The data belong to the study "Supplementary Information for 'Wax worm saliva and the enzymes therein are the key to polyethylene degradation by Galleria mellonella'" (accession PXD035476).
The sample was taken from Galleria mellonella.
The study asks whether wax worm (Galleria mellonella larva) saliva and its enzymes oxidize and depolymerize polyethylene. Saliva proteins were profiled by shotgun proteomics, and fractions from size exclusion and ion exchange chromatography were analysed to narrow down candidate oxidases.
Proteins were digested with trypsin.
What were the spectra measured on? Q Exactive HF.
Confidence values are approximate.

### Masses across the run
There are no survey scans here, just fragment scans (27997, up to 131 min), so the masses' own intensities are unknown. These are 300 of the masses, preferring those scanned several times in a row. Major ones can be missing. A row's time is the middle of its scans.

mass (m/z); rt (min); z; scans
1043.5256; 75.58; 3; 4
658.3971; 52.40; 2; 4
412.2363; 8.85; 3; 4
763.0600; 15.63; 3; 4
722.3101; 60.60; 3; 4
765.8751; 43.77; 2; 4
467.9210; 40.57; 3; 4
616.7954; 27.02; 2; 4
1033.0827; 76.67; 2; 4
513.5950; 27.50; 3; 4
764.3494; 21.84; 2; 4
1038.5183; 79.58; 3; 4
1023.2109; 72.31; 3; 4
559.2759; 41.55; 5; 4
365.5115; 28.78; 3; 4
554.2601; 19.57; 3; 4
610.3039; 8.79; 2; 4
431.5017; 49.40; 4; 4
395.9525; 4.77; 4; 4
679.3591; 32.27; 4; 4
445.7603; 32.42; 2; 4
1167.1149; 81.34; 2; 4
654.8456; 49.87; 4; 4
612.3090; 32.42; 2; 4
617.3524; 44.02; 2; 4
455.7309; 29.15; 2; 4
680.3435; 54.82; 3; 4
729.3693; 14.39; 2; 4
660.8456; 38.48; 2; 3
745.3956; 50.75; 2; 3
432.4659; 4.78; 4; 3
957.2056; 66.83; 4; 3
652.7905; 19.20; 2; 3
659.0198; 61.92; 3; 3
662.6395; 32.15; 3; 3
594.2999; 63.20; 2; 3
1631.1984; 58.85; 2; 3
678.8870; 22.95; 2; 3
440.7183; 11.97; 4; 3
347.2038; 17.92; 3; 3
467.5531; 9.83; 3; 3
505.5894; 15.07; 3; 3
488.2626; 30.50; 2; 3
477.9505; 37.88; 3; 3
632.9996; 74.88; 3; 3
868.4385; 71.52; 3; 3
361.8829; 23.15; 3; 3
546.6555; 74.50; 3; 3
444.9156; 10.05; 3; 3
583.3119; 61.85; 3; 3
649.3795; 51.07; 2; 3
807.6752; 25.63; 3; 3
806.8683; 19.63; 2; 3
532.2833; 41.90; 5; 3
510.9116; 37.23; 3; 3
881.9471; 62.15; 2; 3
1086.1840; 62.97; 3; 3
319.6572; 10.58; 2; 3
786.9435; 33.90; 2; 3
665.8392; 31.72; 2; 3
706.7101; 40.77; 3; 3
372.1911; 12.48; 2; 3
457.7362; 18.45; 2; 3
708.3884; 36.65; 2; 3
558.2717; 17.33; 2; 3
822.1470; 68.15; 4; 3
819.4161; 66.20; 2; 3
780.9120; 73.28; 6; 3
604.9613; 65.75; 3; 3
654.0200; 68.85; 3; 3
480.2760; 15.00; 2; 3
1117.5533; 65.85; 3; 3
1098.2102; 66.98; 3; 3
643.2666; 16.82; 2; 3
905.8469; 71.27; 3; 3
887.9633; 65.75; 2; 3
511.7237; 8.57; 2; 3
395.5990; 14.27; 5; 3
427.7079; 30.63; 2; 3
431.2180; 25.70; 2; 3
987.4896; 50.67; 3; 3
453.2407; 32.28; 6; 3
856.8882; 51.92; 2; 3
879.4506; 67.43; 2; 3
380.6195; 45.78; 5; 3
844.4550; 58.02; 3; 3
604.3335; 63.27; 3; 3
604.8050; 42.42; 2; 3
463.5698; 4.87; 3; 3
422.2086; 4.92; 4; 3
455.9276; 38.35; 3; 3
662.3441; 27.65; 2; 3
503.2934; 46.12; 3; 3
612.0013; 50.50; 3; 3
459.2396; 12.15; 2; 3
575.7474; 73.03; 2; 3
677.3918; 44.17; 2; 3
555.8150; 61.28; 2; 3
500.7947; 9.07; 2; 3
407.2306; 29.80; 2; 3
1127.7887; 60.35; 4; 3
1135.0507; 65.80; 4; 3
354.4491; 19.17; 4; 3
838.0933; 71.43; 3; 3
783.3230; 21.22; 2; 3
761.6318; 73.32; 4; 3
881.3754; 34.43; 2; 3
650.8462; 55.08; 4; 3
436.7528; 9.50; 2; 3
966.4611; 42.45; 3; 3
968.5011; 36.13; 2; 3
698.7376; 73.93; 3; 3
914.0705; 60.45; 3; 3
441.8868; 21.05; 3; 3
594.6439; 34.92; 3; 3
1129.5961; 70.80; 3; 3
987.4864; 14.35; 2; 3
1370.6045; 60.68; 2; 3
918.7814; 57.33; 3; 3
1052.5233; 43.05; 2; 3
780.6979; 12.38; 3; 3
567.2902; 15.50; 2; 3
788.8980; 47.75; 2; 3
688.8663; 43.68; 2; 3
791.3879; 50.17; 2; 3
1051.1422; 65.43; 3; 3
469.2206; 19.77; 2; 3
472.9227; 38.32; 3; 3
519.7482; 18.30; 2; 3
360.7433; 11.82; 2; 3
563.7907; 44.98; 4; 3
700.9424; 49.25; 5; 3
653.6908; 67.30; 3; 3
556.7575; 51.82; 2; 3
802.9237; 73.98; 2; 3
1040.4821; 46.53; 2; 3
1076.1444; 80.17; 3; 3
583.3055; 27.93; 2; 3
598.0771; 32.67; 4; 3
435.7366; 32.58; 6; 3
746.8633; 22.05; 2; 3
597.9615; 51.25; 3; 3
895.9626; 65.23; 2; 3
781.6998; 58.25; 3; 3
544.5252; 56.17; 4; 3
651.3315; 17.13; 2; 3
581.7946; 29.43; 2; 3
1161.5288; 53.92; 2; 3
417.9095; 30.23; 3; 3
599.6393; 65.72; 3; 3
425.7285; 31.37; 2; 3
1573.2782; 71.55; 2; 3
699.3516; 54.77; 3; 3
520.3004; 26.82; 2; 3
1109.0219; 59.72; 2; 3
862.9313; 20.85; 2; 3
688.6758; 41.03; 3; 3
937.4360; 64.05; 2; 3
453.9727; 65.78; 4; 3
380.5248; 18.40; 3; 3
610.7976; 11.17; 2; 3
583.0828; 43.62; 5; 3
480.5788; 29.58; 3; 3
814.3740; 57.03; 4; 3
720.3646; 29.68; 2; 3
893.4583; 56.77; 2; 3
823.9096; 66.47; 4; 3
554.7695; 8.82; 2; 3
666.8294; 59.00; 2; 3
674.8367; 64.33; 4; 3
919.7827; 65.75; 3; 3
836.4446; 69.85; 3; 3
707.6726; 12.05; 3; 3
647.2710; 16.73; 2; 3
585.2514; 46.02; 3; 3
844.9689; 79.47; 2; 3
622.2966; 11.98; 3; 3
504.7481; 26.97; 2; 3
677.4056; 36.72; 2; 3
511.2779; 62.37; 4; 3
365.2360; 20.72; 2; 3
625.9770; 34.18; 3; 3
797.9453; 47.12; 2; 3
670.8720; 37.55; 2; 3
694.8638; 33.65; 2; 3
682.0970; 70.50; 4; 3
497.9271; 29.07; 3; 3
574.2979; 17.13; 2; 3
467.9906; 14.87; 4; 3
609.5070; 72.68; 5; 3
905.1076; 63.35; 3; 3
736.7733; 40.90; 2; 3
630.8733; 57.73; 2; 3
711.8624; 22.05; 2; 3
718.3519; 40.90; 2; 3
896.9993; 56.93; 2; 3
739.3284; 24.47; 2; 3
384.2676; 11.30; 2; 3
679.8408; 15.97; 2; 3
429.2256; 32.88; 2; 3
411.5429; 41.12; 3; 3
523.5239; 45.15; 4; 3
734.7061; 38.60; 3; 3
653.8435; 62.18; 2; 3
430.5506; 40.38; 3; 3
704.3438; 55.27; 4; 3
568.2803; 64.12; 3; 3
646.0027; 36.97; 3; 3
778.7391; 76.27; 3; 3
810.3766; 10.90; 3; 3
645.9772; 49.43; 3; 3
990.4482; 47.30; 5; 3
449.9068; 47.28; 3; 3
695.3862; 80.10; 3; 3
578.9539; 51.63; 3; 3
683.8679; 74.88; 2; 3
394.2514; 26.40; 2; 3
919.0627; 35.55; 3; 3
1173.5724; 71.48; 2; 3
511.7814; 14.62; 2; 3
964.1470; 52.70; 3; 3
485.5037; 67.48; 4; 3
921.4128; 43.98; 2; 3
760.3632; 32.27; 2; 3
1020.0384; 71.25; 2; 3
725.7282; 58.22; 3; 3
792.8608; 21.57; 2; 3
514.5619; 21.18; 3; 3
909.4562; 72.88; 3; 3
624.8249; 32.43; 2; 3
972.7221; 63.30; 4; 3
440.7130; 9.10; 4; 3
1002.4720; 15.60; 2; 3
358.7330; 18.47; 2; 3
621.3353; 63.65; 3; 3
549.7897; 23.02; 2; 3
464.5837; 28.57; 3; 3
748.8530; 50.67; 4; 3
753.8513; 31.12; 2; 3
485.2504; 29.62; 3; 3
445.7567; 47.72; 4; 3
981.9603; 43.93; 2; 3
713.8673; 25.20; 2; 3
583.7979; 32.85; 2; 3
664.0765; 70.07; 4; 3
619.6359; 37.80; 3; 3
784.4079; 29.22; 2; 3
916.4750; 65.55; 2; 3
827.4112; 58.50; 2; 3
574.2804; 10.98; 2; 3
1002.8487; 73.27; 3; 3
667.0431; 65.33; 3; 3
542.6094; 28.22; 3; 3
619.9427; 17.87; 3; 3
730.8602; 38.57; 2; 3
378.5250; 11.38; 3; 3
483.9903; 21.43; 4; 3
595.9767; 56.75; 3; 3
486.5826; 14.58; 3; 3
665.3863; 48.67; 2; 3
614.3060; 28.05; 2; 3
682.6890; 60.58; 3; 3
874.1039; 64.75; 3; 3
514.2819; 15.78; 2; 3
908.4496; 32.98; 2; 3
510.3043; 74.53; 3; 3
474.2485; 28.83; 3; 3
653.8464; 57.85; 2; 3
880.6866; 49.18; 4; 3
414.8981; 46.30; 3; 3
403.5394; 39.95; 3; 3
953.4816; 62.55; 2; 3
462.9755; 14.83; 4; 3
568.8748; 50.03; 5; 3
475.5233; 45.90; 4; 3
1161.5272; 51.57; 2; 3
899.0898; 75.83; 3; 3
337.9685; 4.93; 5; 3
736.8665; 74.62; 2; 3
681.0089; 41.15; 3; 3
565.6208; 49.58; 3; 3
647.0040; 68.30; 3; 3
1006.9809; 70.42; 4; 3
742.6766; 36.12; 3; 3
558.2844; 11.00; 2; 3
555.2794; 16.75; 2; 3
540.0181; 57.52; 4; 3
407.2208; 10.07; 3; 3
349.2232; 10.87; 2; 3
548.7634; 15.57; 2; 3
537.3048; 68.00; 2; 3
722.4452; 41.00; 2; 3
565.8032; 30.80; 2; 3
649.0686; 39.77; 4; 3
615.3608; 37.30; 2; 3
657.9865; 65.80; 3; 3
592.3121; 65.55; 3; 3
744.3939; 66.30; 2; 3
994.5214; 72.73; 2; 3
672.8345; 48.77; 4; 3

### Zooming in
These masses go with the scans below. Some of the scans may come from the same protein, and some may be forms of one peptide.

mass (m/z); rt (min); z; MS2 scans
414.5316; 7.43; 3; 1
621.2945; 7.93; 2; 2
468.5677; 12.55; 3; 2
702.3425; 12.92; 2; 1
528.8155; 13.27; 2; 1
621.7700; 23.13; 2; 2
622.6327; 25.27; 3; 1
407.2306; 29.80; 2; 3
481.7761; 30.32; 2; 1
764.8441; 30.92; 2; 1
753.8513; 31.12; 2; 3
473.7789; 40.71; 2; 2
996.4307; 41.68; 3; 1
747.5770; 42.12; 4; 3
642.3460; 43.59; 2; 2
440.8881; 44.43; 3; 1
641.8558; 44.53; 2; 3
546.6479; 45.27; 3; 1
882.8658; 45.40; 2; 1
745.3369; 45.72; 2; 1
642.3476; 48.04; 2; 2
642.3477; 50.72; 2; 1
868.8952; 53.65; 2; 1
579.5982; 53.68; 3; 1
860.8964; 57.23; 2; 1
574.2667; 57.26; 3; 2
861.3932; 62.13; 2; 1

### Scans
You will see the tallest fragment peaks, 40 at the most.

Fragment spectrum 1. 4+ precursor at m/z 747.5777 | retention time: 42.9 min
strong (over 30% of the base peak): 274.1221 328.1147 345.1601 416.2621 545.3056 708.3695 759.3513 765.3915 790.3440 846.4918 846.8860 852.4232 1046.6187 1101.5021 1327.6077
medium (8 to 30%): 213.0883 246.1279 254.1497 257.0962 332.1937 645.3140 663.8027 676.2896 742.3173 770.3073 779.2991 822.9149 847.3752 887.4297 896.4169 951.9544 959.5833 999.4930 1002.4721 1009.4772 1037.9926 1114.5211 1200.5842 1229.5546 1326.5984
Best candidate: LC(cam)ALC(cam)QHPDKC(cam)DYPDDFSGYEGALR (0.90)
Identified fragments: [(213.09, "internal-PD"), (246.13, "a2"), (274.12, "b2"), (328.11, "internal-PDD"), (345.16, "b3"), (416.26, "y4"), (545.31, "y5"), (663.80, "y12^2"), (708.37, "y6"), (765.39, "y7"), (852.42, "y8"), (999.49, "y9"), (1114.52, "y10"), (1229.55, "y11"), (1326.60, "y12"), (1327.61, "y12+i")]

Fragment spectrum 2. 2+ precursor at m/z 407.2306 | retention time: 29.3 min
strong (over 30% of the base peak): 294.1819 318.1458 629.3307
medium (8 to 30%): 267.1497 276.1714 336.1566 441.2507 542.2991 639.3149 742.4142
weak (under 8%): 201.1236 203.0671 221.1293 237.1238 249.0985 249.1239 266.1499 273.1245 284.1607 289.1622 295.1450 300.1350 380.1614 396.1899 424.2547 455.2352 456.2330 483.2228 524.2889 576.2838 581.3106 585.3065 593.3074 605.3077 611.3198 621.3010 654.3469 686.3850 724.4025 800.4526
Best candidate: ALSTFFK (0.99)
Identified fragments: [(201.12, "internal-LS"), (221.13, "internal-TF-CO"), (249.12, "internal-TF"), (267.15, "internal-FF-CO"), (276.17, "y2-H2O"), (294.18, "y2"), (295.15, "internal-FF"), (318.15, "internal-STF-H2O"), (336.16, "internal-STF"), (396.19, "internal-TFF"), (441.25, "y3"), (483.22, "internal-STFF"), (524.29, "y4-H2O"), (542.30, "y4"), (611.32, "y5-H2O"), (629.33, "y5"), (724.40, "y6-H2O"), (742.41, "y6")]

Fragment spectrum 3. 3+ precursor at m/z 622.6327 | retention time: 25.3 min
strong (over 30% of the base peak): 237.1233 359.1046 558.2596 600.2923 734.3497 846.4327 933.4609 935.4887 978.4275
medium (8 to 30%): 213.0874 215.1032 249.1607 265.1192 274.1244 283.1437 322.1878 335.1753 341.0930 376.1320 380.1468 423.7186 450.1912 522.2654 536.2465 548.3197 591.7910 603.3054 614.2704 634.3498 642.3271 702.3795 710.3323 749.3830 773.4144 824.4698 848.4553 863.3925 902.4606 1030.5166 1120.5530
Best candidate: QSC(cam)IVGTWSPDEKTTR with an M+1 precursor (0.70); alternatively Q(deam)SC(cam)IVGTWSPDEKTTR (0.15)
The extra dalton could be deamidation or an isotope peak.
Identified fragments (top candidate): [(359.10, "b3-NH3"), (376.13, "b3"), (423.72, "y7^2"), (634.35, "y5"), (749.38, "y6"), (846.43, "y7"), (933.46, "y8")]

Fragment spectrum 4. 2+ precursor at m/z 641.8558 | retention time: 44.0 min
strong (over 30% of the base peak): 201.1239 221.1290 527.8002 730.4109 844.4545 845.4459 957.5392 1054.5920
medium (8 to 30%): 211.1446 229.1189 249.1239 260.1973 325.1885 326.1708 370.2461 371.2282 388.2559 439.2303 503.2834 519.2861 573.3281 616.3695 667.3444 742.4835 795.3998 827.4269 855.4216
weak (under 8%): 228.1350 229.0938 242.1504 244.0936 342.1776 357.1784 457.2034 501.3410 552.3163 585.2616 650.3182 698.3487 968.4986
Best candidate: DLPINNLDQLK (0.99)
Identified fragments: [(201.12, "a2"), (211.14, "internal-LP"), (228.14, "internal-IN"), (229.09, "internal-NN"), (229.12, "b2"), (242.15, "internal-QL"), (244.09, "internal-DQ"), (260.20, "y2"), (325.19, "internal-PIN"), (326.17, "b3"), (342.18, "internal-INN"), (357.18, "internal-LDQ"), (370.25, "y3-H2O"), (371.23, "y3-NH3"), (388.26, "y3"), (439.23, "internal-PINN"), (457.20, "internal-NNLD"), (503.28, "y4"), (519.29, "y9-NH3^2"), (527.80, "y9^2"), (552.32, "internal-PINNL"), (616.37, "y5"), (650.32, "b6-NH3"), (667.34, "b6"), (730.41, "y6"), (827.43, "y7-NH3"), (844.45, "y7"), (957.54, "y8"), (1054.59, "y9")]

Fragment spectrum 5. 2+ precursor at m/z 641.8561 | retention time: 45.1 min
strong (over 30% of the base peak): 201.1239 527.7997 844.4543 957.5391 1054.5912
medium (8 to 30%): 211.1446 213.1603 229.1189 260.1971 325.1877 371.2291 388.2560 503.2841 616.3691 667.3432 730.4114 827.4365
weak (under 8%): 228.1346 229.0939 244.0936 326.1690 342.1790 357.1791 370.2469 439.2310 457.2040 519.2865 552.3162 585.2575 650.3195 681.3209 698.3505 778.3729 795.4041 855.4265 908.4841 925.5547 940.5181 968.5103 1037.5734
The same precursor as scan 4. Shared peaks include scan 4's y3, y4, y5, y6, y7, y8, y9 and y9^2.
Best candidate: DLPINNLDQLK (0.99)
Identified fragments: [(201.12, "a2"), (211.14, "internal-LP"), (228.13, "internal-IN"), (229.09, "internal-NN"), (229.12, "b2"), (244.09, "internal-DQ"), (260.20, "y2"), (325.19, "internal-PIN"), (326.17, "b3"), (342.18, "internal-INN"), (357.18, "internal-LDQ"), (370.25, "y3-H2O"), (371.23, "y3-NH3"), (388.26, "y3"), (439.23, "internal-PINN"), (457.20, "internal-NNLD"), (503.28, "y4"), (519.29, "y9-NH3^2"), (527.80, "y9^2"), (552.32, "internal-PINNL"), (616.37, "y5"), (650.32, "b6-NH3"), (667.34, "b6"), (730.41, "y6"), (844.45, "y7"), (940.52, "y8-NH3"), (957.54, "y8"), (1037.57, "y9-NH3"), (1054.59, "y9")]

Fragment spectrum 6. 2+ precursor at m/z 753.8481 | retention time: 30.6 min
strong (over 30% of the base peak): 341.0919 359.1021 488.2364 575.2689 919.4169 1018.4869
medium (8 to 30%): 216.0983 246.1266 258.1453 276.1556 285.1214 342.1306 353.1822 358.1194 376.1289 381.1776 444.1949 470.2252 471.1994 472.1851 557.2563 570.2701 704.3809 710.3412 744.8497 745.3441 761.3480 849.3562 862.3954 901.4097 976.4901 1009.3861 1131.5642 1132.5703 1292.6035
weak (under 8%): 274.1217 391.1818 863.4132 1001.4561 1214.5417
Best candidate: QSC(cam)IVGTWSPDEK (0.99)
Identified fragments: [(216.10, "b2"), (246.13, "internal-C(cam)I-CO"), (258.15, "y2-H2O"), (274.12, "internal-C(cam)I"), (276.16, "y2"), (342.13, "internal-PDE"), (358.12, "b3-H2O"), (359.10, "b3-NH3"), (376.13, "b3"), (381.18, "y6^2"), (391.18, "y3"), (470.23, "y4-H2O"), (471.20, "b4-H2O"), (472.19, "b4-NH3"), (488.24, "y4"), (557.26, "y5-H2O"), (570.27, "b5-H2O"), (575.27, "y5"), (744.85, "precursor-H2O^2"), (761.35, "y6"), (862.40, "y7"), (901.41, "y8-H2O"), (919.42, "y8"), (1001.46, "b9-H2O"), (1018.49, "y9"), (1131.56, "y10"), (1132.57, "y10+i")]

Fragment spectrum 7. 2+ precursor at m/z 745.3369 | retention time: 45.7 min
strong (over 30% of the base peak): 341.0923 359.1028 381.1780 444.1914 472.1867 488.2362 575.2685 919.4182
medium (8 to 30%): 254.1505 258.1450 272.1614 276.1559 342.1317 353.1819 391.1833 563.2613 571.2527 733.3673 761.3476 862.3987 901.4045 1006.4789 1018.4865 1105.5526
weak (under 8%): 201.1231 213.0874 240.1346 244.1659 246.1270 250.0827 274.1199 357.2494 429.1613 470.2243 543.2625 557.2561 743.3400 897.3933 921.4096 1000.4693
Against scan 6, this peptide measures about 17.02 Da lighter. Recurring here: scan 6's y3, y4, y5, y6, y6^2, y7, y8 and y9. Shifted by that mass: scan 6's b3 to 359.10.
Best candidate: (pyro)-QSC(cam)IVGTWSPDEK (0.99)
Identified fragments: [(213.09, "internal-PD"), (258.15, "y2-H2O"), (274.12, "internal-WS"), (276.16, "y2"), (341.09, "b3-H2O"), (342.13, "internal-PDE"), (359.10, "b3"), (381.18, "y6^2"), (391.18, "y3"), (429.16, "internal-SPDE"), (444.19, "a4"), (470.22, "y4-H2O"), (472.19, "b4"), (488.24, "y4"), (543.26, "a5"), (557.26, "y5-H2O"), (571.25, "b5"), (575.27, "y5"), (743.34, "y6-H2O"), (761.35, "y6"), (862.40, "y7"), (897.39, "b8-H2O"), (901.40, "y8-H2O"), (919.42, "y8"), (1000.47, "y9-H2O"), (1018.49, "y9")]

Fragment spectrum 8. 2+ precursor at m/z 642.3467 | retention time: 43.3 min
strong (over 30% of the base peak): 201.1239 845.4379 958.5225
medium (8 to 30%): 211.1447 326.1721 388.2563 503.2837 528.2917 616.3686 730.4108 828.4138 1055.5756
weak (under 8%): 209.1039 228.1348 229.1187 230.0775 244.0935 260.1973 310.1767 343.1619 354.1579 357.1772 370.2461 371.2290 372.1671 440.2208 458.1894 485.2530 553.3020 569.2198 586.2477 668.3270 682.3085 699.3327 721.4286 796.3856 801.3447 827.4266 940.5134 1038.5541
Compared with scan 5, this peptide measures about 0.98 Da heavier. Recurring here: that scan's b2, b3, y2, y3, y4, y5 and y6. Moved by the same mass, divided by the ion's charge: scan 5's b6 to 668.33, y7 to 845.44, y8 to 958.52, y9 to 1055.58, y9^2 to 528.29.
Best candidate: DLPIN(deam)NLDQLK (0.85); alternatively DLPINN(deam)LDQLK (0.15)
Too few site-determining ions to place the modification firmly.
Identified fragments (top candidate): [(201.12, "a2"), (211.14, "internal-LP"), (228.13, "internal-NL"), (229.12, "b2"), (230.08, "internal-N(deam)N"), (244.09, "internal-DQ"), (260.20, "y2"), (326.17, "b3"), (343.16, "internal-IN(deam)N"), (357.18, "internal-LDQ"), (370.25, "y3-H2O"), (371.23, "y3-NH3"), (388.26, "y3"), (458.19, "internal-N(deam)NLD"), (503.28, "y4"), (528.29, "y9^2"), (553.30, "internal-PIN(deam)NL"), (616.37, "y5"), (668.33, "b6"), (730.41, "y6"), (827.43, "y7-H2O"), (828.41, "y7-NH3"), (845.44, "y7"), (940.51, "y8-H2O"), (958.52, "y8"), (1038.55, "y9-NH3"), (1055.58, "y9")]

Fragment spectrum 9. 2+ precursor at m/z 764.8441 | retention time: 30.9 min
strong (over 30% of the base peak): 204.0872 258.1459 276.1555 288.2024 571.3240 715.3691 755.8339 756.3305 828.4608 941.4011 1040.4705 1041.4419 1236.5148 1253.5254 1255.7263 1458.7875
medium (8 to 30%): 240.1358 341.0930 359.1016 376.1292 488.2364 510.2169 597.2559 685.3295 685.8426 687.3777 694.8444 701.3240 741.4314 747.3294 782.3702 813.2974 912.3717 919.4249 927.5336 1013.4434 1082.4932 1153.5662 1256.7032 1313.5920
Relative to scan 6, the neutral mass is about 21.99 Da heavier. Recurring here: scan 6's b3 and y2. Shifted by that mass: scan 6's y4 to 510.22, y5 to 597.26, y8 to 941.40, y9 to 1040.47, y10 to 1153.57.
Best candidate: QSC(cam)IVGTWSPDEK and a sodium ion in place of a proton (+21.982 Da), position not fixed by the fragments (0.90)
Identified fragments: [(258.15, "y2-H2O"), (276.16, "y2"), (359.10, "b3-NH3"), (376.13, "b3"), (510.22, "y4"), (597.26, "y5"), (755.83, "precursor-H2O^2"), (756.33, "precursor-NH3^2"), (941.40, "y8"), (1040.47, "y9"), (1153.57, "y10"), (1236.51, "b11-NH3"), (1253.53, "b11"), (1313.59, "y11")]

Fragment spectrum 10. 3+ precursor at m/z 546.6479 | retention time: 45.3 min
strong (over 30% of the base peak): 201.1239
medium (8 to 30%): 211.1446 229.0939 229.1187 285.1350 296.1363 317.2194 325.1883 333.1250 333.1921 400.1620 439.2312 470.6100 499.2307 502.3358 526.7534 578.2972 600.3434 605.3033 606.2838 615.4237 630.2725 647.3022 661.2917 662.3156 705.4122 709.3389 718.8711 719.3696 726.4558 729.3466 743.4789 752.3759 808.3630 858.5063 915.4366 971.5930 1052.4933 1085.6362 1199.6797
Relative to scan 5, the neutral mass is about 355.22 Da heavier. The peaks in common include scan 5's b2. Moved by the same mass: scan 5's y2 to 615.42 (y5 here), y3 to 743.48 (y6 here), y4 to 858.51 (y7 here), y5 to 971.59 (y8 here), y6 to 1085.64 (y9 here).
Best candidate: DLPINNLDQLK(cam)GLK (0.75)
Identified fragments: [(201.12, "a2"), (211.14, "internal-LP"), (229.09, "internal-NN"), (229.12, "b2"), (317.22, "y3"), (325.19, "internal-PIN"), (439.23, "internal-PINN"), (470.61, "y12^3"), (502.34, "y4"), (600.34, "y10^2"), (615.42, "y5"), (705.41, "y12^2"), (726.46, "y6-NH3"), (743.48, "y6"), (858.51, "y7"), (971.59, "y8"), (1085.64, "y9"), (1199.68, "y10")]

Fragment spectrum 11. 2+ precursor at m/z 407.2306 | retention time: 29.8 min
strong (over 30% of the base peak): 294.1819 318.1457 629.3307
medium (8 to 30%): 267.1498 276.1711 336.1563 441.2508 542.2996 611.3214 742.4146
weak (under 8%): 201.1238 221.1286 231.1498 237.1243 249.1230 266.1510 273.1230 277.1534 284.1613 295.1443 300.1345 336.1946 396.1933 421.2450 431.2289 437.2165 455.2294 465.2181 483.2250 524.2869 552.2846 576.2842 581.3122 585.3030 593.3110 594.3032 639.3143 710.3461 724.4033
The same precursor as scan 2. Shared peaks include that scan's y2, y3, y4, y5 and y6.
Best candidate: ALSTFFK (0.99)
Identified fragments: [(201.12, "internal-LS"), (221.13, "internal-TF-CO"), (249.12, "internal-TF"), (267.15, "internal-FF-CO"), (276.17, "y2-H2O"), (277.15, "y2-NH3"), (294.18, "y2"), (295.14, "internal-FF"), (318.15, "internal-STF-H2O"), (336.16, "internal-STF"), (396.19, "internal-TFF"), (441.25, "y3"), (483.23, "internal-STFF"), (524.29, "y4-H2O"), (542.30, "y4"), (611.32, "y5-H2O"), (629.33, "y5"), (724.40, "y6-H2O"), (742.41, "y6")]

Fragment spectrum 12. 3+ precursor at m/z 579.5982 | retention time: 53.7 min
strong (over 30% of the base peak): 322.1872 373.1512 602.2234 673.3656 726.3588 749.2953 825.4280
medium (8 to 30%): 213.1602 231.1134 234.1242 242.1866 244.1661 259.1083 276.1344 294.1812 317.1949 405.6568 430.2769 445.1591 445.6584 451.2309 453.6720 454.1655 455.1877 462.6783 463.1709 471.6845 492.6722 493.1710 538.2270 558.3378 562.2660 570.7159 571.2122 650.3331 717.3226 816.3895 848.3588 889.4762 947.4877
Best candidate: M(ox)PNQDFYVFQEFR (0.99)
Identified fragments: [(322.19, "y2"), (451.23, "y3"), (455.19, "internal-PNQD"), (538.23, "b5-CH4SO"), (562.27, "y4-NH3"), (602.22, "b5"), (726.36, "y5"), (749.30, "b6"), (825.43, "y6"), (848.36, "b7-CH4SO")]

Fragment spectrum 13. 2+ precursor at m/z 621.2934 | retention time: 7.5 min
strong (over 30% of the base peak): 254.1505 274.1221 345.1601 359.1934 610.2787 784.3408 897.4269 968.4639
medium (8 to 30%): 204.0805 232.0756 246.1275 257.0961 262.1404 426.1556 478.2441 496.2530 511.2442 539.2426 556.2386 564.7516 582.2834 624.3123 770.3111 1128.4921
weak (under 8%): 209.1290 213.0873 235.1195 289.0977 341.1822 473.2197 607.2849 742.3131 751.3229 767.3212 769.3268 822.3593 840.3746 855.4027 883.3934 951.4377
Best candidate: LC(cam)ALC(cam)QHPDK (0.99)
Identified fragments: [(204.08, "internal-C(cam)A-CO"), (213.09, "internal-PD"), (232.08, "internal-C(cam)A"), (235.12, "internal-HP"), (246.13, "a2"), (262.14, "y2"), (274.12, "b2"), (289.10, "internal-C(cam)Q"), (341.18, "y3-H2O"), (345.16, "b3"), (359.19, "y3"), (426.16, "internal-C(cam)QH"), (473.22, "internal-ALC(cam)Q"), (478.24, "y4-H2O"), (496.25, "y4"), (539.24, "internal-LC(cam)QH"), (556.24, "y9-NH3^2"), (564.75, "y9^2"), (607.28, "y5-NH3"), (624.31, "y5"), (767.32, "y6-NH3"), (784.34, "y6"), (855.40, "a7"), (883.39, "b7"), (897.43, "y7"), (951.44, "y8-NH3"), (968.46, "y8"), (1128.49, "y9")]

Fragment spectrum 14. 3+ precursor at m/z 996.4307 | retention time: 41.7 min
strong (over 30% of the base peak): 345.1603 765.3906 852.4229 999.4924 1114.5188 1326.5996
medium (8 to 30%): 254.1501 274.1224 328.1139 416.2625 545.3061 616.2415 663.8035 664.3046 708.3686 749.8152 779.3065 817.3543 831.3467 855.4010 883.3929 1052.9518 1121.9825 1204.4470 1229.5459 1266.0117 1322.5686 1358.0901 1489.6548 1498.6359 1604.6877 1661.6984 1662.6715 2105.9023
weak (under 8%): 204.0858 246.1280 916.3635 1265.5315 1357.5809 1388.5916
Same neutral mass as scan 1, in a different charge state. The peaks in common include scan 1's y6, y7, y8, y9, y10, y11, y12 and y12^2.
Best candidate: LC(cam)ALC(cam)QHPDKC(cam)DYPDDFSGYEGALR (0.99)
Identified fragments: [(246.13, "a2"), (274.12, "b2"), (328.11, "internal-PDD"), (345.16, "b3"), (416.26, "y4"), (545.31, "y5"), (616.24, "internal-PDKC(cam)D"), (663.80, "y12^2"), (664.30, "y12^2+i"), (708.37, "y6"), (749.82, "b12^2"), (765.39, "y7"), (779.31, "internal-PDKC(cam)DY"), (831.35, "b13^2"), (852.42, "y8"), (855.40, "a7"), (883.39, "b7"), (999.49, "y9"), (1052.95, "y18^2"), (1114.52, "y10"), (1229.55, "y11"), (1265.53, "y21^2"), (1326.60, "y12"), (1357.58, "y23^2"), (1358.09, "y23^2+i"), (1489.65, "y13"), (1498.64, "b12"), (1604.69, "y14"), (1661.70, "b13")]

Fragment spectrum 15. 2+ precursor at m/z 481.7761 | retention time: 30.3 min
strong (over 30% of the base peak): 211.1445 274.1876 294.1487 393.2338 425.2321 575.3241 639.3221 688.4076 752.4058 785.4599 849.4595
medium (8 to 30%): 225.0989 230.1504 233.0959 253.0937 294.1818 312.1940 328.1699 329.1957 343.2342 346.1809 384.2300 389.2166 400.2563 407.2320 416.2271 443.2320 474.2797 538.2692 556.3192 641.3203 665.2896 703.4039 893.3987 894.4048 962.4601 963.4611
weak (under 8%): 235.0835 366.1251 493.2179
Best candidate: IPLTMLM(ox)K (0.99)
Identified fragments: [(211.14, "b2"), (230.15, "y2-CH4SO"), (233.10, "internal-TM"), (294.15, "y2"), (294.18, "internal-PLT-H2O"), (312.19, "internal-PLT"), (328.17, "internal-LTM-H2O"), (343.23, "y3-CH4SO"), (346.18, "internal-LTM"), (393.23, "y7-CH4SO^2"), (407.23, "y3"), (416.23, "y7-H2O^2"), (425.23, "y7^2"), (443.23, "internal-PLTM"), (493.22, "internal-TMLM(ox)"), (538.27, "y4"), (556.32, "b5"), (575.32, "y5-CH4SO"), (639.32, "y5"), (688.41, "y6-CH4SO"), (752.41, "y6"), (785.46, "y7-CH4SO"), (849.46, "y7")]

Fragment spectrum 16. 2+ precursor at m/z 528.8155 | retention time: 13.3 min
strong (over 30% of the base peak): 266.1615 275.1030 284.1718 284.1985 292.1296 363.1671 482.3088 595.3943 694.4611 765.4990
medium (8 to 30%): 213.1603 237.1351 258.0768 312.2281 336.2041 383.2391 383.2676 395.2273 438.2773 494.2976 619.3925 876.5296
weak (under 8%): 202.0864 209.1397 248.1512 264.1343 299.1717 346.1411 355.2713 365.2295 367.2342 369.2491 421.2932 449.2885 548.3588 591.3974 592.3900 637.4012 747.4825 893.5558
Best candidate: YQAVIVVHK (0.99)
Identified fragments: [(209.14, "internal-VH-CO"), (213.16, "internal-VI"), (237.14, "internal-VH"), (264.13, "a2"), (266.16, "y2-H2O"), (275.10, "b2-NH3"), (284.17, "y2"), (284.20, "internal-AVI"), (292.13, "b2"), (299.17, "internal-QAV"), (312.23, "internal-VIV"), (336.20, "internal-VVH"), (346.14, "b3-NH3"), (363.17, "b3"), (365.23, "y3-H2O"), (383.24, "y3"), (383.27, "internal-AVIV"), (449.29, "internal-IVVH"), (482.31, "y4"), (595.39, "y5"), (694.46, "y6"), (765.50, "y7"), (876.53, "y8-NH3"), (893.56, "y8")]

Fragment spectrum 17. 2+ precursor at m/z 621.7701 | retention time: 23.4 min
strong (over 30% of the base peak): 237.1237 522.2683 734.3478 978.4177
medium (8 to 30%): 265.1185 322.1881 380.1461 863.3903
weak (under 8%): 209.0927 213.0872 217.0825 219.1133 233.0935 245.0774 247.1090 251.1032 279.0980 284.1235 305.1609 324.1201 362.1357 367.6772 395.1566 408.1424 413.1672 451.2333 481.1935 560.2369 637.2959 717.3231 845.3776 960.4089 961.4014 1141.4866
Best candidate: TYDEPDAEFR (0.99)
Identified fragments: [(213.09, "internal-PD"), (217.08, "internal-DE-CO"), (237.12, "a2"), (245.08, "internal-DE"), (247.11, "b2-H2O"), (251.10, "internal-YD-CO"), (265.12, "b2"), (279.10, "internal-YD"), (284.12, "internal-PDA"), (305.16, "y2-NH3"), (322.19, "y2"), (362.14, "b3-H2O"), (367.68, "y6^2"), (380.15, "b3"), (408.14, "internal-YDE"), (413.17, "internal-EPDA"), (451.23, "y3"), (522.27, "y4"), (560.24, "internal-PDAEF"), (637.30, "y5"), (717.32, "y6-NH3"), (734.35, "y6"), (845.38, "y7-H2O"), (863.39, "y7"), (960.41, "y8-H2O"), (978.42, "y8"), (1141.49, "y9")]

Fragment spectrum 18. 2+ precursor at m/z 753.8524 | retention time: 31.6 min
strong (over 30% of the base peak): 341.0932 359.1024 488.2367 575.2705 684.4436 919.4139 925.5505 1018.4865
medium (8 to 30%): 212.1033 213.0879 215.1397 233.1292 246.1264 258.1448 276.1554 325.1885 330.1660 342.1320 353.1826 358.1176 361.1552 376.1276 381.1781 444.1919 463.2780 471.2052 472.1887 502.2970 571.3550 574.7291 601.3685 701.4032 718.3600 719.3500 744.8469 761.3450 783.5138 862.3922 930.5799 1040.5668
The same precursor as scan 6. The peaks in common include scan 6's y2, y4, y5, y6, y6^2, y7, y8 and y9.
Best candidate: QSC(cam)IVGTWSPDEK (0.99)
Identified fragments: [(213.09, "internal-PD"), (258.14, "y2-H2O"), (276.16, "y2"), (342.13, "internal-PDE"), (358.12, "b3-H2O"), (359.10, "b3-NH3"), (361.16, "internal-SC(cam)I"), (376.13, "b3"), (381.18, "y6^2"), (471.21, "b4-H2O"), (472.19, "b4-NH3"), (488.24, "y4"), (575.27, "y5"), (744.85, "precursor-H2O^2"), (761.35, "y6"), (862.39, "y7"), (919.41, "y8"), (1018.49, "y9")]

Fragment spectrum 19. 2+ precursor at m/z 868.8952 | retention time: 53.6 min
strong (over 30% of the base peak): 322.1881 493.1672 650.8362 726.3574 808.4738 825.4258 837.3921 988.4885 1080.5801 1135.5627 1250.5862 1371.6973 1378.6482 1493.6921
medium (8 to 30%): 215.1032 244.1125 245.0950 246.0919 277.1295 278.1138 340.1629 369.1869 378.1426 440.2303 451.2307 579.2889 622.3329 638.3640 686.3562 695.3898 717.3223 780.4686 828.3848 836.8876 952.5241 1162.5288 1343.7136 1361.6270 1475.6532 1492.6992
Same neutral mass as scan 12, at another charge and at about the same time. The peaks in common include scan 12's y2, y3, y5 and y6.
Best candidate: M(ox)PNQDFYVFQEFR (0.99)
Identified fragments: [(245.10, "b2"), (322.19, "y2"), (340.16, "internal-PNQ"), (451.23, "y3"), (579.29, "y4"), (726.36, "y5"), (825.43, "y6"), (836.89, "precursor-CH4SO^2"), (837.39, "precursor-CH4SO^2+i"), (988.49, "y7"), (1135.56, "y8"), (1250.59, "y9"), (1361.63, "y10-NH3"), (1378.65, "y10"), (1475.65, "y11-NH3"), (1492.70, "y11"), (1493.69, "y11+i")]

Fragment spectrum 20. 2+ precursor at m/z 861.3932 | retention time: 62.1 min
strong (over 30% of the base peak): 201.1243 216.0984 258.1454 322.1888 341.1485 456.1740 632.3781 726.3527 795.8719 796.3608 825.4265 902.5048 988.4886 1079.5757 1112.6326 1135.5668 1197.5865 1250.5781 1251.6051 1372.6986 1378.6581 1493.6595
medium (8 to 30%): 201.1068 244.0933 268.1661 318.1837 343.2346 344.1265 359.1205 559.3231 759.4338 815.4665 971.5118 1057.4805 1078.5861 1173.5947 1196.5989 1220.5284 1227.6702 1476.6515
Relative to scan 12, this peptide measures about 15.00 Da lighter. Recurring here: that scan's y2, y5 and y6.
Best candidate: MPN(deam)QDFYVFQEFR (0.90)
Identified fragments: [(201.11, "a2"), (322.19, "y2"), (341.15, "internal-PN(deam)Q"), (344.13, "b3"), (359.12, "internal-N(deam)QD"), (456.17, "internal-PN(deam)QD"), (726.35, "y5"), (795.87, "y12^2"), (825.43, "y6"), (988.49, "y7"), (1135.57, "y8"), (1250.58, "y9"), (1378.66, "y10"), (1476.65, "y11-NH3"), (1493.66, "y11")]

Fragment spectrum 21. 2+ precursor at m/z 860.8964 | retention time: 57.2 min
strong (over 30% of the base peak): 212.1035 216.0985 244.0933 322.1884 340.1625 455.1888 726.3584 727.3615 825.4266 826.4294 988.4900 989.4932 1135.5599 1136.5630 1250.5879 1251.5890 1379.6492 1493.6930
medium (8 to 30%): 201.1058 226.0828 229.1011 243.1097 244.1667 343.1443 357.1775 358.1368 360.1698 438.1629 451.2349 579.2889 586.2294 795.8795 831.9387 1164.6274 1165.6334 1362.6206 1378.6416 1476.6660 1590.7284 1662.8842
Against scan 20, the neutral mass is about 0.99 Da lighter. Recurring here: scan 20's y2, y5, y6, y7, y8, y9 and y10.
Best candidate: MPNQDFYVFQEFR (0.99)
Identified fragments: [(201.11, "a2"), (229.10, "b2"), (322.19, "y2"), (340.16, "internal-PNQ"), (343.14, "b3"), (358.14, "internal-NQD"), (451.23, "y3"), (455.19, "internal-PNQD"), (579.29, "y4"), (586.23, "b5"), (726.36, "y5"), (825.43, "y6"), (988.49, "y7"), (1135.56, "y8"), (1250.59, "y9"), (1378.64, "y10")]

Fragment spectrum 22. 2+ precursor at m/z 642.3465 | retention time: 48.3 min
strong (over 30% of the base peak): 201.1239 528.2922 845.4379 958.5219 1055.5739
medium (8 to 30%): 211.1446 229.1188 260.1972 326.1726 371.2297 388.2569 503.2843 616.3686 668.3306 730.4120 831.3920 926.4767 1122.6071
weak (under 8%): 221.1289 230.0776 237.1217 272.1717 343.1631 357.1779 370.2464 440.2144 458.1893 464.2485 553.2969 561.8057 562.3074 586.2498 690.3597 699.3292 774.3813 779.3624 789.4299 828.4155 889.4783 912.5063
The same precursor as scan 8, but 5 min later. Shared peaks include scan 8's y3, y4, y5, y6, y7, y8, y9 and y9^2.
Best candidate: DLPIN(deam)NLDQLK (0.90); alternatively DLPINN(deam)LDQLK (0.10)
Too few site-determining ions to place the modification firmly.
Identified fragments (top candidate): [(201.12, "a2"), (211.14, "internal-LP"), (229.12, "b2"), (230.08, "internal-N(deam)N"), (260.20, "y2"), (326.17, "b3"), (343.16, "internal-IN(deam)N"), (357.18, "internal-LDQ"), (370.25, "y3-H2O"), (371.23, "y3-NH3"), (388.26, "y3"), (440.21, "internal-PIN(deam)N"), (458.19, "internal-N(deam)NLD"), (503.28, "y4"), (528.29, "y9^2"), (553.30, "internal-PIN(deam)NL"), (616.37, "y5"), (668.33, "b6"), (730.41, "y6"), (828.42, "y7-NH3"), (845.44, "y7"), (958.52, "y8"), (1055.57, "y9")]

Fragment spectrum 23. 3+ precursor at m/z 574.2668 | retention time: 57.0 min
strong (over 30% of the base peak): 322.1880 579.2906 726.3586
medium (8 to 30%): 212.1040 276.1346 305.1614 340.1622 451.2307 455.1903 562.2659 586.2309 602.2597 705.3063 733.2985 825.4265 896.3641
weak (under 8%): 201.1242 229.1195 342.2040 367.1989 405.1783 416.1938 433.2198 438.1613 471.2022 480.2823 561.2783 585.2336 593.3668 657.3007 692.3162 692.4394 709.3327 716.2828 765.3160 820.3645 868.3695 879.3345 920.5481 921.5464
The same neutral mass as scan 21, at another charge and at about the same time. Recurring here: that scan's b5, y2, y3, y4, y5 and y6.
Best candidate: MPNQDFYVFQEFR (0.99)
Identified fragments: [(212.10, "internal-PN"), (276.13, "internal-FQ"), (305.16, "y2-NH3"), (322.19, "y2"), (340.16, "internal-PNQ"), (405.18, "internal-FQE"), (433.22, "y3-H2O"), (451.23, "y3"), (455.19, "internal-PNQD"), (471.20, "b4"), (561.28, "y4-H2O"), (562.27, "y4-NH3"), (579.29, "y4"), (586.23, "b5"), (602.26, "internal-PNQDF"), (705.31, "a6"), (709.33, "y5-NH3"), (726.36, "y5"), (733.30, "b6"), (825.43, "y6"), (868.37, "a7"), (879.33, "b7-NH3"), (896.36, "b7")]

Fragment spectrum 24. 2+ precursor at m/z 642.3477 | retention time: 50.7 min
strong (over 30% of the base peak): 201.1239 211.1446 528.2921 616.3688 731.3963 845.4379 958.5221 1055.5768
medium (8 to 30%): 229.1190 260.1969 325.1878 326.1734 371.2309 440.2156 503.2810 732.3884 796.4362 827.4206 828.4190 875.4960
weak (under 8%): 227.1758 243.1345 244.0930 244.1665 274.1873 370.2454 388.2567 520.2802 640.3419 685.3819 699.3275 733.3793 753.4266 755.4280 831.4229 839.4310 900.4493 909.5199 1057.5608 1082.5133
The same precursor as scan 8, but 7 min later. A modification may sit on another residue here, which would move the fragments between the two sites. The peaks in common include that scan's y2, y3, y4, y5, y7, y8, y9 and y9^2.
Best candidate: DLPINN(deam)LDQLK (0.98)
Identified fragments: [(201.12, "a2"), (211.14, "internal-LP"), (229.12, "b2"), (244.09, "internal-DQ"), (260.20, "y2"), (325.19, "internal-PIN"), (326.17, "b3"), (370.25, "y3-H2O"), (371.23, "y3-NH3"), (388.26, "y3"), (440.22, "internal-PINN(deam)"), (503.28, "y4"), (528.29, "y9^2"), (616.37, "y5"), (731.40, "y6"), (827.42, "y7-H2O"), (828.42, "y7-NH3"), (845.44, "y7"), (958.52, "y8"), (1055.58, "y9")]

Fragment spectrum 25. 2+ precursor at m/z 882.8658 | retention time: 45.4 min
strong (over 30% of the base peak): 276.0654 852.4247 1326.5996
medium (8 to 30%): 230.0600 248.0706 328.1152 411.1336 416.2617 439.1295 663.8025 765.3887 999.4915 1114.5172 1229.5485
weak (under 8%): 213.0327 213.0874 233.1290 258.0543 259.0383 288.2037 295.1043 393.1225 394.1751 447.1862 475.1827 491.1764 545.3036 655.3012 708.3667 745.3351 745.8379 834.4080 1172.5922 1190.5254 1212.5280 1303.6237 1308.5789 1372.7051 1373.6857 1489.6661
Compared with scan 14, this peptide measures about 1222.55 Da lighter. Shared peaks include scan 14's y7, y8, y9, y10, y11, y12, y12^2 and y13.
Best candidate: C(cam)DYPDDFSGYEGALR (0.99)
Identified fragments: [(213.09, "internal-PD"), (248.07, "a2"), (258.05, "b2-H2O"), (276.07, "b2"), (288.20, "y2"), (328.12, "internal-PDD"), (411.13, "a3"), (416.26, "y4"), (439.13, "b3"), (475.18, "internal-PDDF"), (491.18, "internal-DYPD"), (545.30, "y5"), (663.80, "y12^2"), (708.37, "y6"), (745.34, "y13^2"), (745.84, "y13^2+i"), (765.39, "y7"), (834.41, "y8-H2O"), (852.42, "y8"), (999.49, "y9"), (1114.52, "y10"), (1212.53, "y11-NH3"), (1229.55, "y11"), (1308.58, "y12-H2O"), (1326.60, "y12"), (1489.67, "y13")]

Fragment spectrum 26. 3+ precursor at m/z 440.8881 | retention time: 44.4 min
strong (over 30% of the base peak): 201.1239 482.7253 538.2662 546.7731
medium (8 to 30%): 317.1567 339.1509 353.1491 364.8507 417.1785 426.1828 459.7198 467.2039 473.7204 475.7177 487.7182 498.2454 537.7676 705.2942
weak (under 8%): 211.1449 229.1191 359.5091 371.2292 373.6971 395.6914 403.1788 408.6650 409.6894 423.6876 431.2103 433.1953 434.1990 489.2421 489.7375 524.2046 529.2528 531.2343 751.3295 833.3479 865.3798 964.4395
Best candidate: DLPINNLDQLK with a calcium ion in place of two protons (+37.947 Da) (unlocalised) (0.40)
Identified fragments: [(201.12, "a2"), (211.14, "internal-LP"), (229.12, "b2"), (364.85, "y9^3"), (371.23, "y3-NH3"), (433.20, "y7-NH3^2"), (489.24, "y8-H2O^2"), (489.74, "y8-NH3^2"), (498.25, "y8^2"), (524.20, "y4-NH3"), (537.77, "y9-H2O^2"), (538.27, "y9-NH3^2"), (546.77, "y9^2"), (751.33, "y6-NH3"), (865.38, "y7-NH3")]

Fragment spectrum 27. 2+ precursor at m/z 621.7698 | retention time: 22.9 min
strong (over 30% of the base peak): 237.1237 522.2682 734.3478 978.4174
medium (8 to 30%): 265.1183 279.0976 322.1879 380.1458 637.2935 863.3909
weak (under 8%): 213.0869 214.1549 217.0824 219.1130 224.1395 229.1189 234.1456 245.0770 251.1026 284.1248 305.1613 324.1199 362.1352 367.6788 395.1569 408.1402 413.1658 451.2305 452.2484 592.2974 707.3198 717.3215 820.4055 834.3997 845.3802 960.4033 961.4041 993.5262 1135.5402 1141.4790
Same precursor as scan 17. Shared peaks include scan 17's y3, y4, y5, y6, y6^2, y7, y8 and y9.
Best candidate: TYDEPDAEFR (0.99)
Identified fragments: [(213.09, "internal-PD"), (217.08, "internal-DE-CO"), (237.12, "a2"), (245.08, "internal-DE"), (251.10, "internal-YD-CO"), (265.12, "b2"), (279.10, "internal-YD"), (284.12, "internal-PDA"), (305.16, "y2-NH3"), (322.19, "y2"), (362.14, "b3-H2O"), (367.68, "y6^2"), (380.15, "b3"), (408.14, "internal-YDE"), (413.17, "internal-EPDA"), (451.23, "y3"), (522.27, "y4"), (637.29, "y5"), (717.32, "y6-NH3"), (734.35, "y6"), (845.38, "y7-H2O"), (863.39, "y7"), (960.40, "y8-H2O"), (961.40, "y8-H2O+i"), (978.42, "y8"), (1141.48, "y9")]

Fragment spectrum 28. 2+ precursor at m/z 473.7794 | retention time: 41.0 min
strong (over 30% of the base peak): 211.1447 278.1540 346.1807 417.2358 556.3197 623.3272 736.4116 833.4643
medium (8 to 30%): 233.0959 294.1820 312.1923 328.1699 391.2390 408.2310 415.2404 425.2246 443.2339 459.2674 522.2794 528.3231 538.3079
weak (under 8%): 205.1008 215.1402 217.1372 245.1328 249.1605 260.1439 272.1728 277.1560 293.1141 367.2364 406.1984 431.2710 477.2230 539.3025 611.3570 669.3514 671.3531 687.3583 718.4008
Relative to scan 15, the neutral mass is about 15.99 Da lighter. The peaks in common include that scan's b2 and b5. Moved by the same mass: scan 15's y2 to 278.15, y3 to 391.24, y4 to 522.28, y5 to 623.33, y6 to 736.41.
Best candidate: IPLTMLMK (0.99)
Identified fragments: [(205.10, "internal-TM-CO"), (211.14, "b2"), (215.14, "internal-LT"), (217.14, "internal-ML-CO"), (233.10, "internal-TM"), (245.13, "internal-ML"), (260.14, "y2-H2O"), (278.15, "y2"), (294.18, "internal-PLT-H2O"), (312.19, "internal-PLT"), (328.17, "internal-LTM-H2O"), (346.18, "internal-LTM"), (391.24, "y3"), (408.23, "y7-H2O^2"), (417.24, "y7^2"), (443.23, "internal-PLTM"), (459.27, "internal-LTML"), (477.22, "internal-TMLM"), (522.28, "y4"), (528.32, "a5"), (538.31, "b5-H2O"), (556.32, "b5"), (623.33, "y5"), (687.36, "internal-PLTMLM"), (718.40, "y6-H2O"), (736.41, "y6"), (833.46, "y7")]

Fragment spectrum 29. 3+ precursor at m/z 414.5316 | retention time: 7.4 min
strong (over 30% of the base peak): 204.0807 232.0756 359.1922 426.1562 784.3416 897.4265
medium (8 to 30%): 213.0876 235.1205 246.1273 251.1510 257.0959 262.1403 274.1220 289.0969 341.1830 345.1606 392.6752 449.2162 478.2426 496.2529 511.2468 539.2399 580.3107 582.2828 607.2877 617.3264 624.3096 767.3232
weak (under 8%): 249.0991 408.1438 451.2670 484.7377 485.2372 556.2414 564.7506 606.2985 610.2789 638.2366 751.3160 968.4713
The same neutral mass as scan 13, in a different charge state and at about the same time. Recurring here: that scan's y2, y3, y4, y5, y6, y7, y8 and y9^2.
Best candidate: LC(cam)ALC(cam)QHPDK (0.99)
Identified fragments: [(204.08, "internal-C(cam)A-CO"), (213.09, "internal-PD"), (232.08, "internal-C(cam)A"), (235.12, "internal-HP"), (246.13, "a2"), (262.14, "y2"), (274.12, "b2"), (289.10, "internal-C(cam)Q"), (341.18, "y3-H2O"), (345.16, "b3"), (359.19, "y3"), (392.68, "y6^2"), (426.16, "internal-C(cam)QH"), (449.22, "y7^2"), (478.24, "y4-H2O"), (484.74, "y8^2"), (485.24, "y8^2+i"), (496.25, "y4"), (539.24, "b9-H2O^2"), (556.24, "y9-NH3^2"), (564.75, "y9^2"), (606.30, "y5-H2O"), (607.29, "y5-NH3"), (624.31, "y5"), (767.32, "y6-NH3"), (784.34, "y6"), (897.43, "y7"), (968.47, "y8")]

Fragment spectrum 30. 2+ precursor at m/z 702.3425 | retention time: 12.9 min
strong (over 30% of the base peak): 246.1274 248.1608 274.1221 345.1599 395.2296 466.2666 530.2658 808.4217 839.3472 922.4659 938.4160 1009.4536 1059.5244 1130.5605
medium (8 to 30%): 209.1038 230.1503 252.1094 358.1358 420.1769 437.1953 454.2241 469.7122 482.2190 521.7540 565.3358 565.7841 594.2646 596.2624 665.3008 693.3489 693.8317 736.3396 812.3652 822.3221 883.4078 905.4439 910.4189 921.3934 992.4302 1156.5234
Best candidate: C(cam)LAHNGGEVAFTK (0.99)
Identified fragments: [(209.10, "internal-AH"), (230.15, "y2-H2O"), (246.13, "a2"), (248.16, "y2"), (252.11, "internal-HN"), (274.12, "b2"), (345.16, "b3"), (358.14, "internal-NGGE"), (395.23, "y3"), (420.18, "b8^2"), (454.22, "a4"), (466.27, "y4"), (469.71, "b9^2"), (482.22, "b4"), (521.75, "y10-NH3^2"), (530.27, "y10^2"), (565.34, "y5"), (565.78, "y11^2"), (596.26, "b5"), (693.83, "precursor-NH3^2"), (808.42, "y8"), (822.32, "b8-NH3"), (839.35, "b8"), (905.44, "y9-NH3"), (910.42, "a9"), (921.39, "b9-NH3"), (922.47, "y9"), (938.42, "b9"), (992.43, "b10-NH3"), (1009.45, "b10"), (1059.52, "y10"), (1130.56, "y11"), (1156.52, "b11")]

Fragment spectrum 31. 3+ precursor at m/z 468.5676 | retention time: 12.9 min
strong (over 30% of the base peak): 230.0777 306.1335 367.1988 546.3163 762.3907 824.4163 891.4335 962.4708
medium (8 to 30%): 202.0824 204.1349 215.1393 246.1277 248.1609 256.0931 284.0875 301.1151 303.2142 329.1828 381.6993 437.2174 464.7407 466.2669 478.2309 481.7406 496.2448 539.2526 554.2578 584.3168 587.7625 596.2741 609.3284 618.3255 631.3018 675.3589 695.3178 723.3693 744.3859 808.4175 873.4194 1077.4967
Same neutral mass as scan 30, at another charge and at about the same time. Shared peaks include scan 30's y2, y4 and y8.
Best candidate: C(cam)LAHNGGEVAFTK (0.90)
Identified fragments: [(246.13, "a2"), (248.16, "y2"), (367.20, "y7-H2O^2"), (466.27, "y4"), (808.42, "y8")]

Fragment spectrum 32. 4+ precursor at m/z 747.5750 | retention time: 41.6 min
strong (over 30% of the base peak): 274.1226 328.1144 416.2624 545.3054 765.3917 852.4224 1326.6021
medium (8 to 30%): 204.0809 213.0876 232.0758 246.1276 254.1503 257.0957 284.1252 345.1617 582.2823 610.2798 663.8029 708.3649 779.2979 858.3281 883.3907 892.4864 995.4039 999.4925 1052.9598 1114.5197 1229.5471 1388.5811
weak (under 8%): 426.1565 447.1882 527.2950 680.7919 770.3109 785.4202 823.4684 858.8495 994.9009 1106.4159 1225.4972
Same neutral mass as scan 14, in a different charge state and at about the same time. Recurring here: scan 14's y7, y8, y9, y10, y11, y12, y12^2 and y18^2.
Best candidate: LC(cam)ALC(cam)QHPDKC(cam)DYPDDFSGYEGALR (0.99)
Identified fragments: [(204.08, "internal-C(cam)A-CO"), (213.09, "internal-PD"), (232.08, "internal-C(cam)A"), (246.13, "a2"), (274.12, "b2"), (328.11, "internal-PDD"), (345.16, "b3"), (416.26, "y4"), (426.16, "internal-C(cam)QH"), (527.30, "y5-H2O"), (545.31, "y5"), (663.80, "y12^2"), (708.36, "y6"), (765.39, "y7"), (852.42, "y8"), (883.39, "b7"), (994.90, "b16^2"), (995.40, "b16^2+i"), (999.49, "y9"), (1052.96, "y18^2"), (1114.52, "y10"), (1229.55, "y11"), (1326.60, "y12")]

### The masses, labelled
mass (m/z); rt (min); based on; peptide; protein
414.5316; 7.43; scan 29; LC(cam)ALC(cam)QHPDK; Transferrin (Q6UQ29)
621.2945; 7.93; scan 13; LC(cam)ALC(cam)QHPDK; Transferrin (Q6UQ29)
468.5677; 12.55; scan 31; C(cam)LAHNGGEVAFTK; Transferrin (Q6UQ29)
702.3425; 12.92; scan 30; C(cam)LAHNGGEVAFTK; Transferrin (Q6UQ29)
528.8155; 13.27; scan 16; YQAVIVVHK; Transferrin (Q6UQ29)
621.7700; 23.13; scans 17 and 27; TYDEPDAEFR; Transferrin (Q6UQ29)
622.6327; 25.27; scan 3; QSC(cam)IVGTWSPDEKTTR with an M+1 precursor (uncertain); Transferrin (Q6UQ29), if the peptide is right
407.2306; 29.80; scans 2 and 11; ALSTFFK; Transferrin (Q6UQ29)
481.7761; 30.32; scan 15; IPLTMLM(ox)K; Transferrin (Q6UQ29)
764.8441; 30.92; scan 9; QSC(cam)IVGTWSPDEK + a sodium ion in place of a proton (+21.982 Da) (site open); Transferrin (Q6UQ29)
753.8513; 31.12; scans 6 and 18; QSC(cam)IVGTWSPDEK; Transferrin (Q6UQ29)
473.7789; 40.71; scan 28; IPLTMLMK; Transferrin (Q6UQ29)
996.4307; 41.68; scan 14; LC(cam)ALC(cam)QHPDKC(cam)DYPDDFSGYEGALR; Transferrin (Q6UQ29)
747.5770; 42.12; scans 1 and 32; LC(cam)ALC(cam)QHPDKC(cam)DYPDDFSGYEGALR; Transferrin (Q6UQ29)
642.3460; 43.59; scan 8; DLPIN(deam)NLDQLK (site uncertain); Transferrin (Q6UQ29)
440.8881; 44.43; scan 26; DLPINNLDQLK with a calcium ion in place of two protons (+37.947 Da) (unlocalised) (only a guess); Transferrin (Q6UQ29), if the peptide is right
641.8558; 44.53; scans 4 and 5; DLPINNLDQLK; Transferrin (Q6UQ29)
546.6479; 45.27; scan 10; DLPINNLDQLK(cam)GLK (uncertain); Transferrin (Q6UQ29), if the peptide is right
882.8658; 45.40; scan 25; C(cam)DYPDDFSGYEGALR; Transferrin (Q6UQ29)
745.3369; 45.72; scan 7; (pyro)-QSC(cam)IVGTWSPDEK; Transferrin (Q6UQ29)
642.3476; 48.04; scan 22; DLPIN(deam)NLDQLK (site uncertain); Transferrin (Q6UQ29)
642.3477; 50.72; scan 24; DLPINN(deam)LDQLK; Transferrin (Q6UQ29)
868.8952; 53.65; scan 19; M(ox)PNQDFYVFQEFR; Transferrin (Q6UQ29)
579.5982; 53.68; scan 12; M(ox)PNQDFYVFQEFR; Transferrin (Q6UQ29)
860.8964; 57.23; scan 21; MPNQDFYVFQEFR; Transferrin (Q6UQ29)
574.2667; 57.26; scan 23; MPNQDFYVFQEFR; Transferrin (Q6UQ29)
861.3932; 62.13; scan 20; MPN(deam)QDFYVFQEFR; Transferrin (Q6UQ29)

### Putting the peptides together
- Scans 1, 2, 4, 5, 6, 7, 8, 9, 11, 12, 13, 14, 15, 16, 17, 18, 19, 20, 21, 22, 23, 24, 25, 27, 28, 29, 30, 31 and 32: 11 peptides of Transferrin (LOC113509694, Q6UQ29). These scans cover residues 84-126, 143-150, 171-190 and 202-239 of its 680 residues. Scans 3, 10 and 26 may belong here too.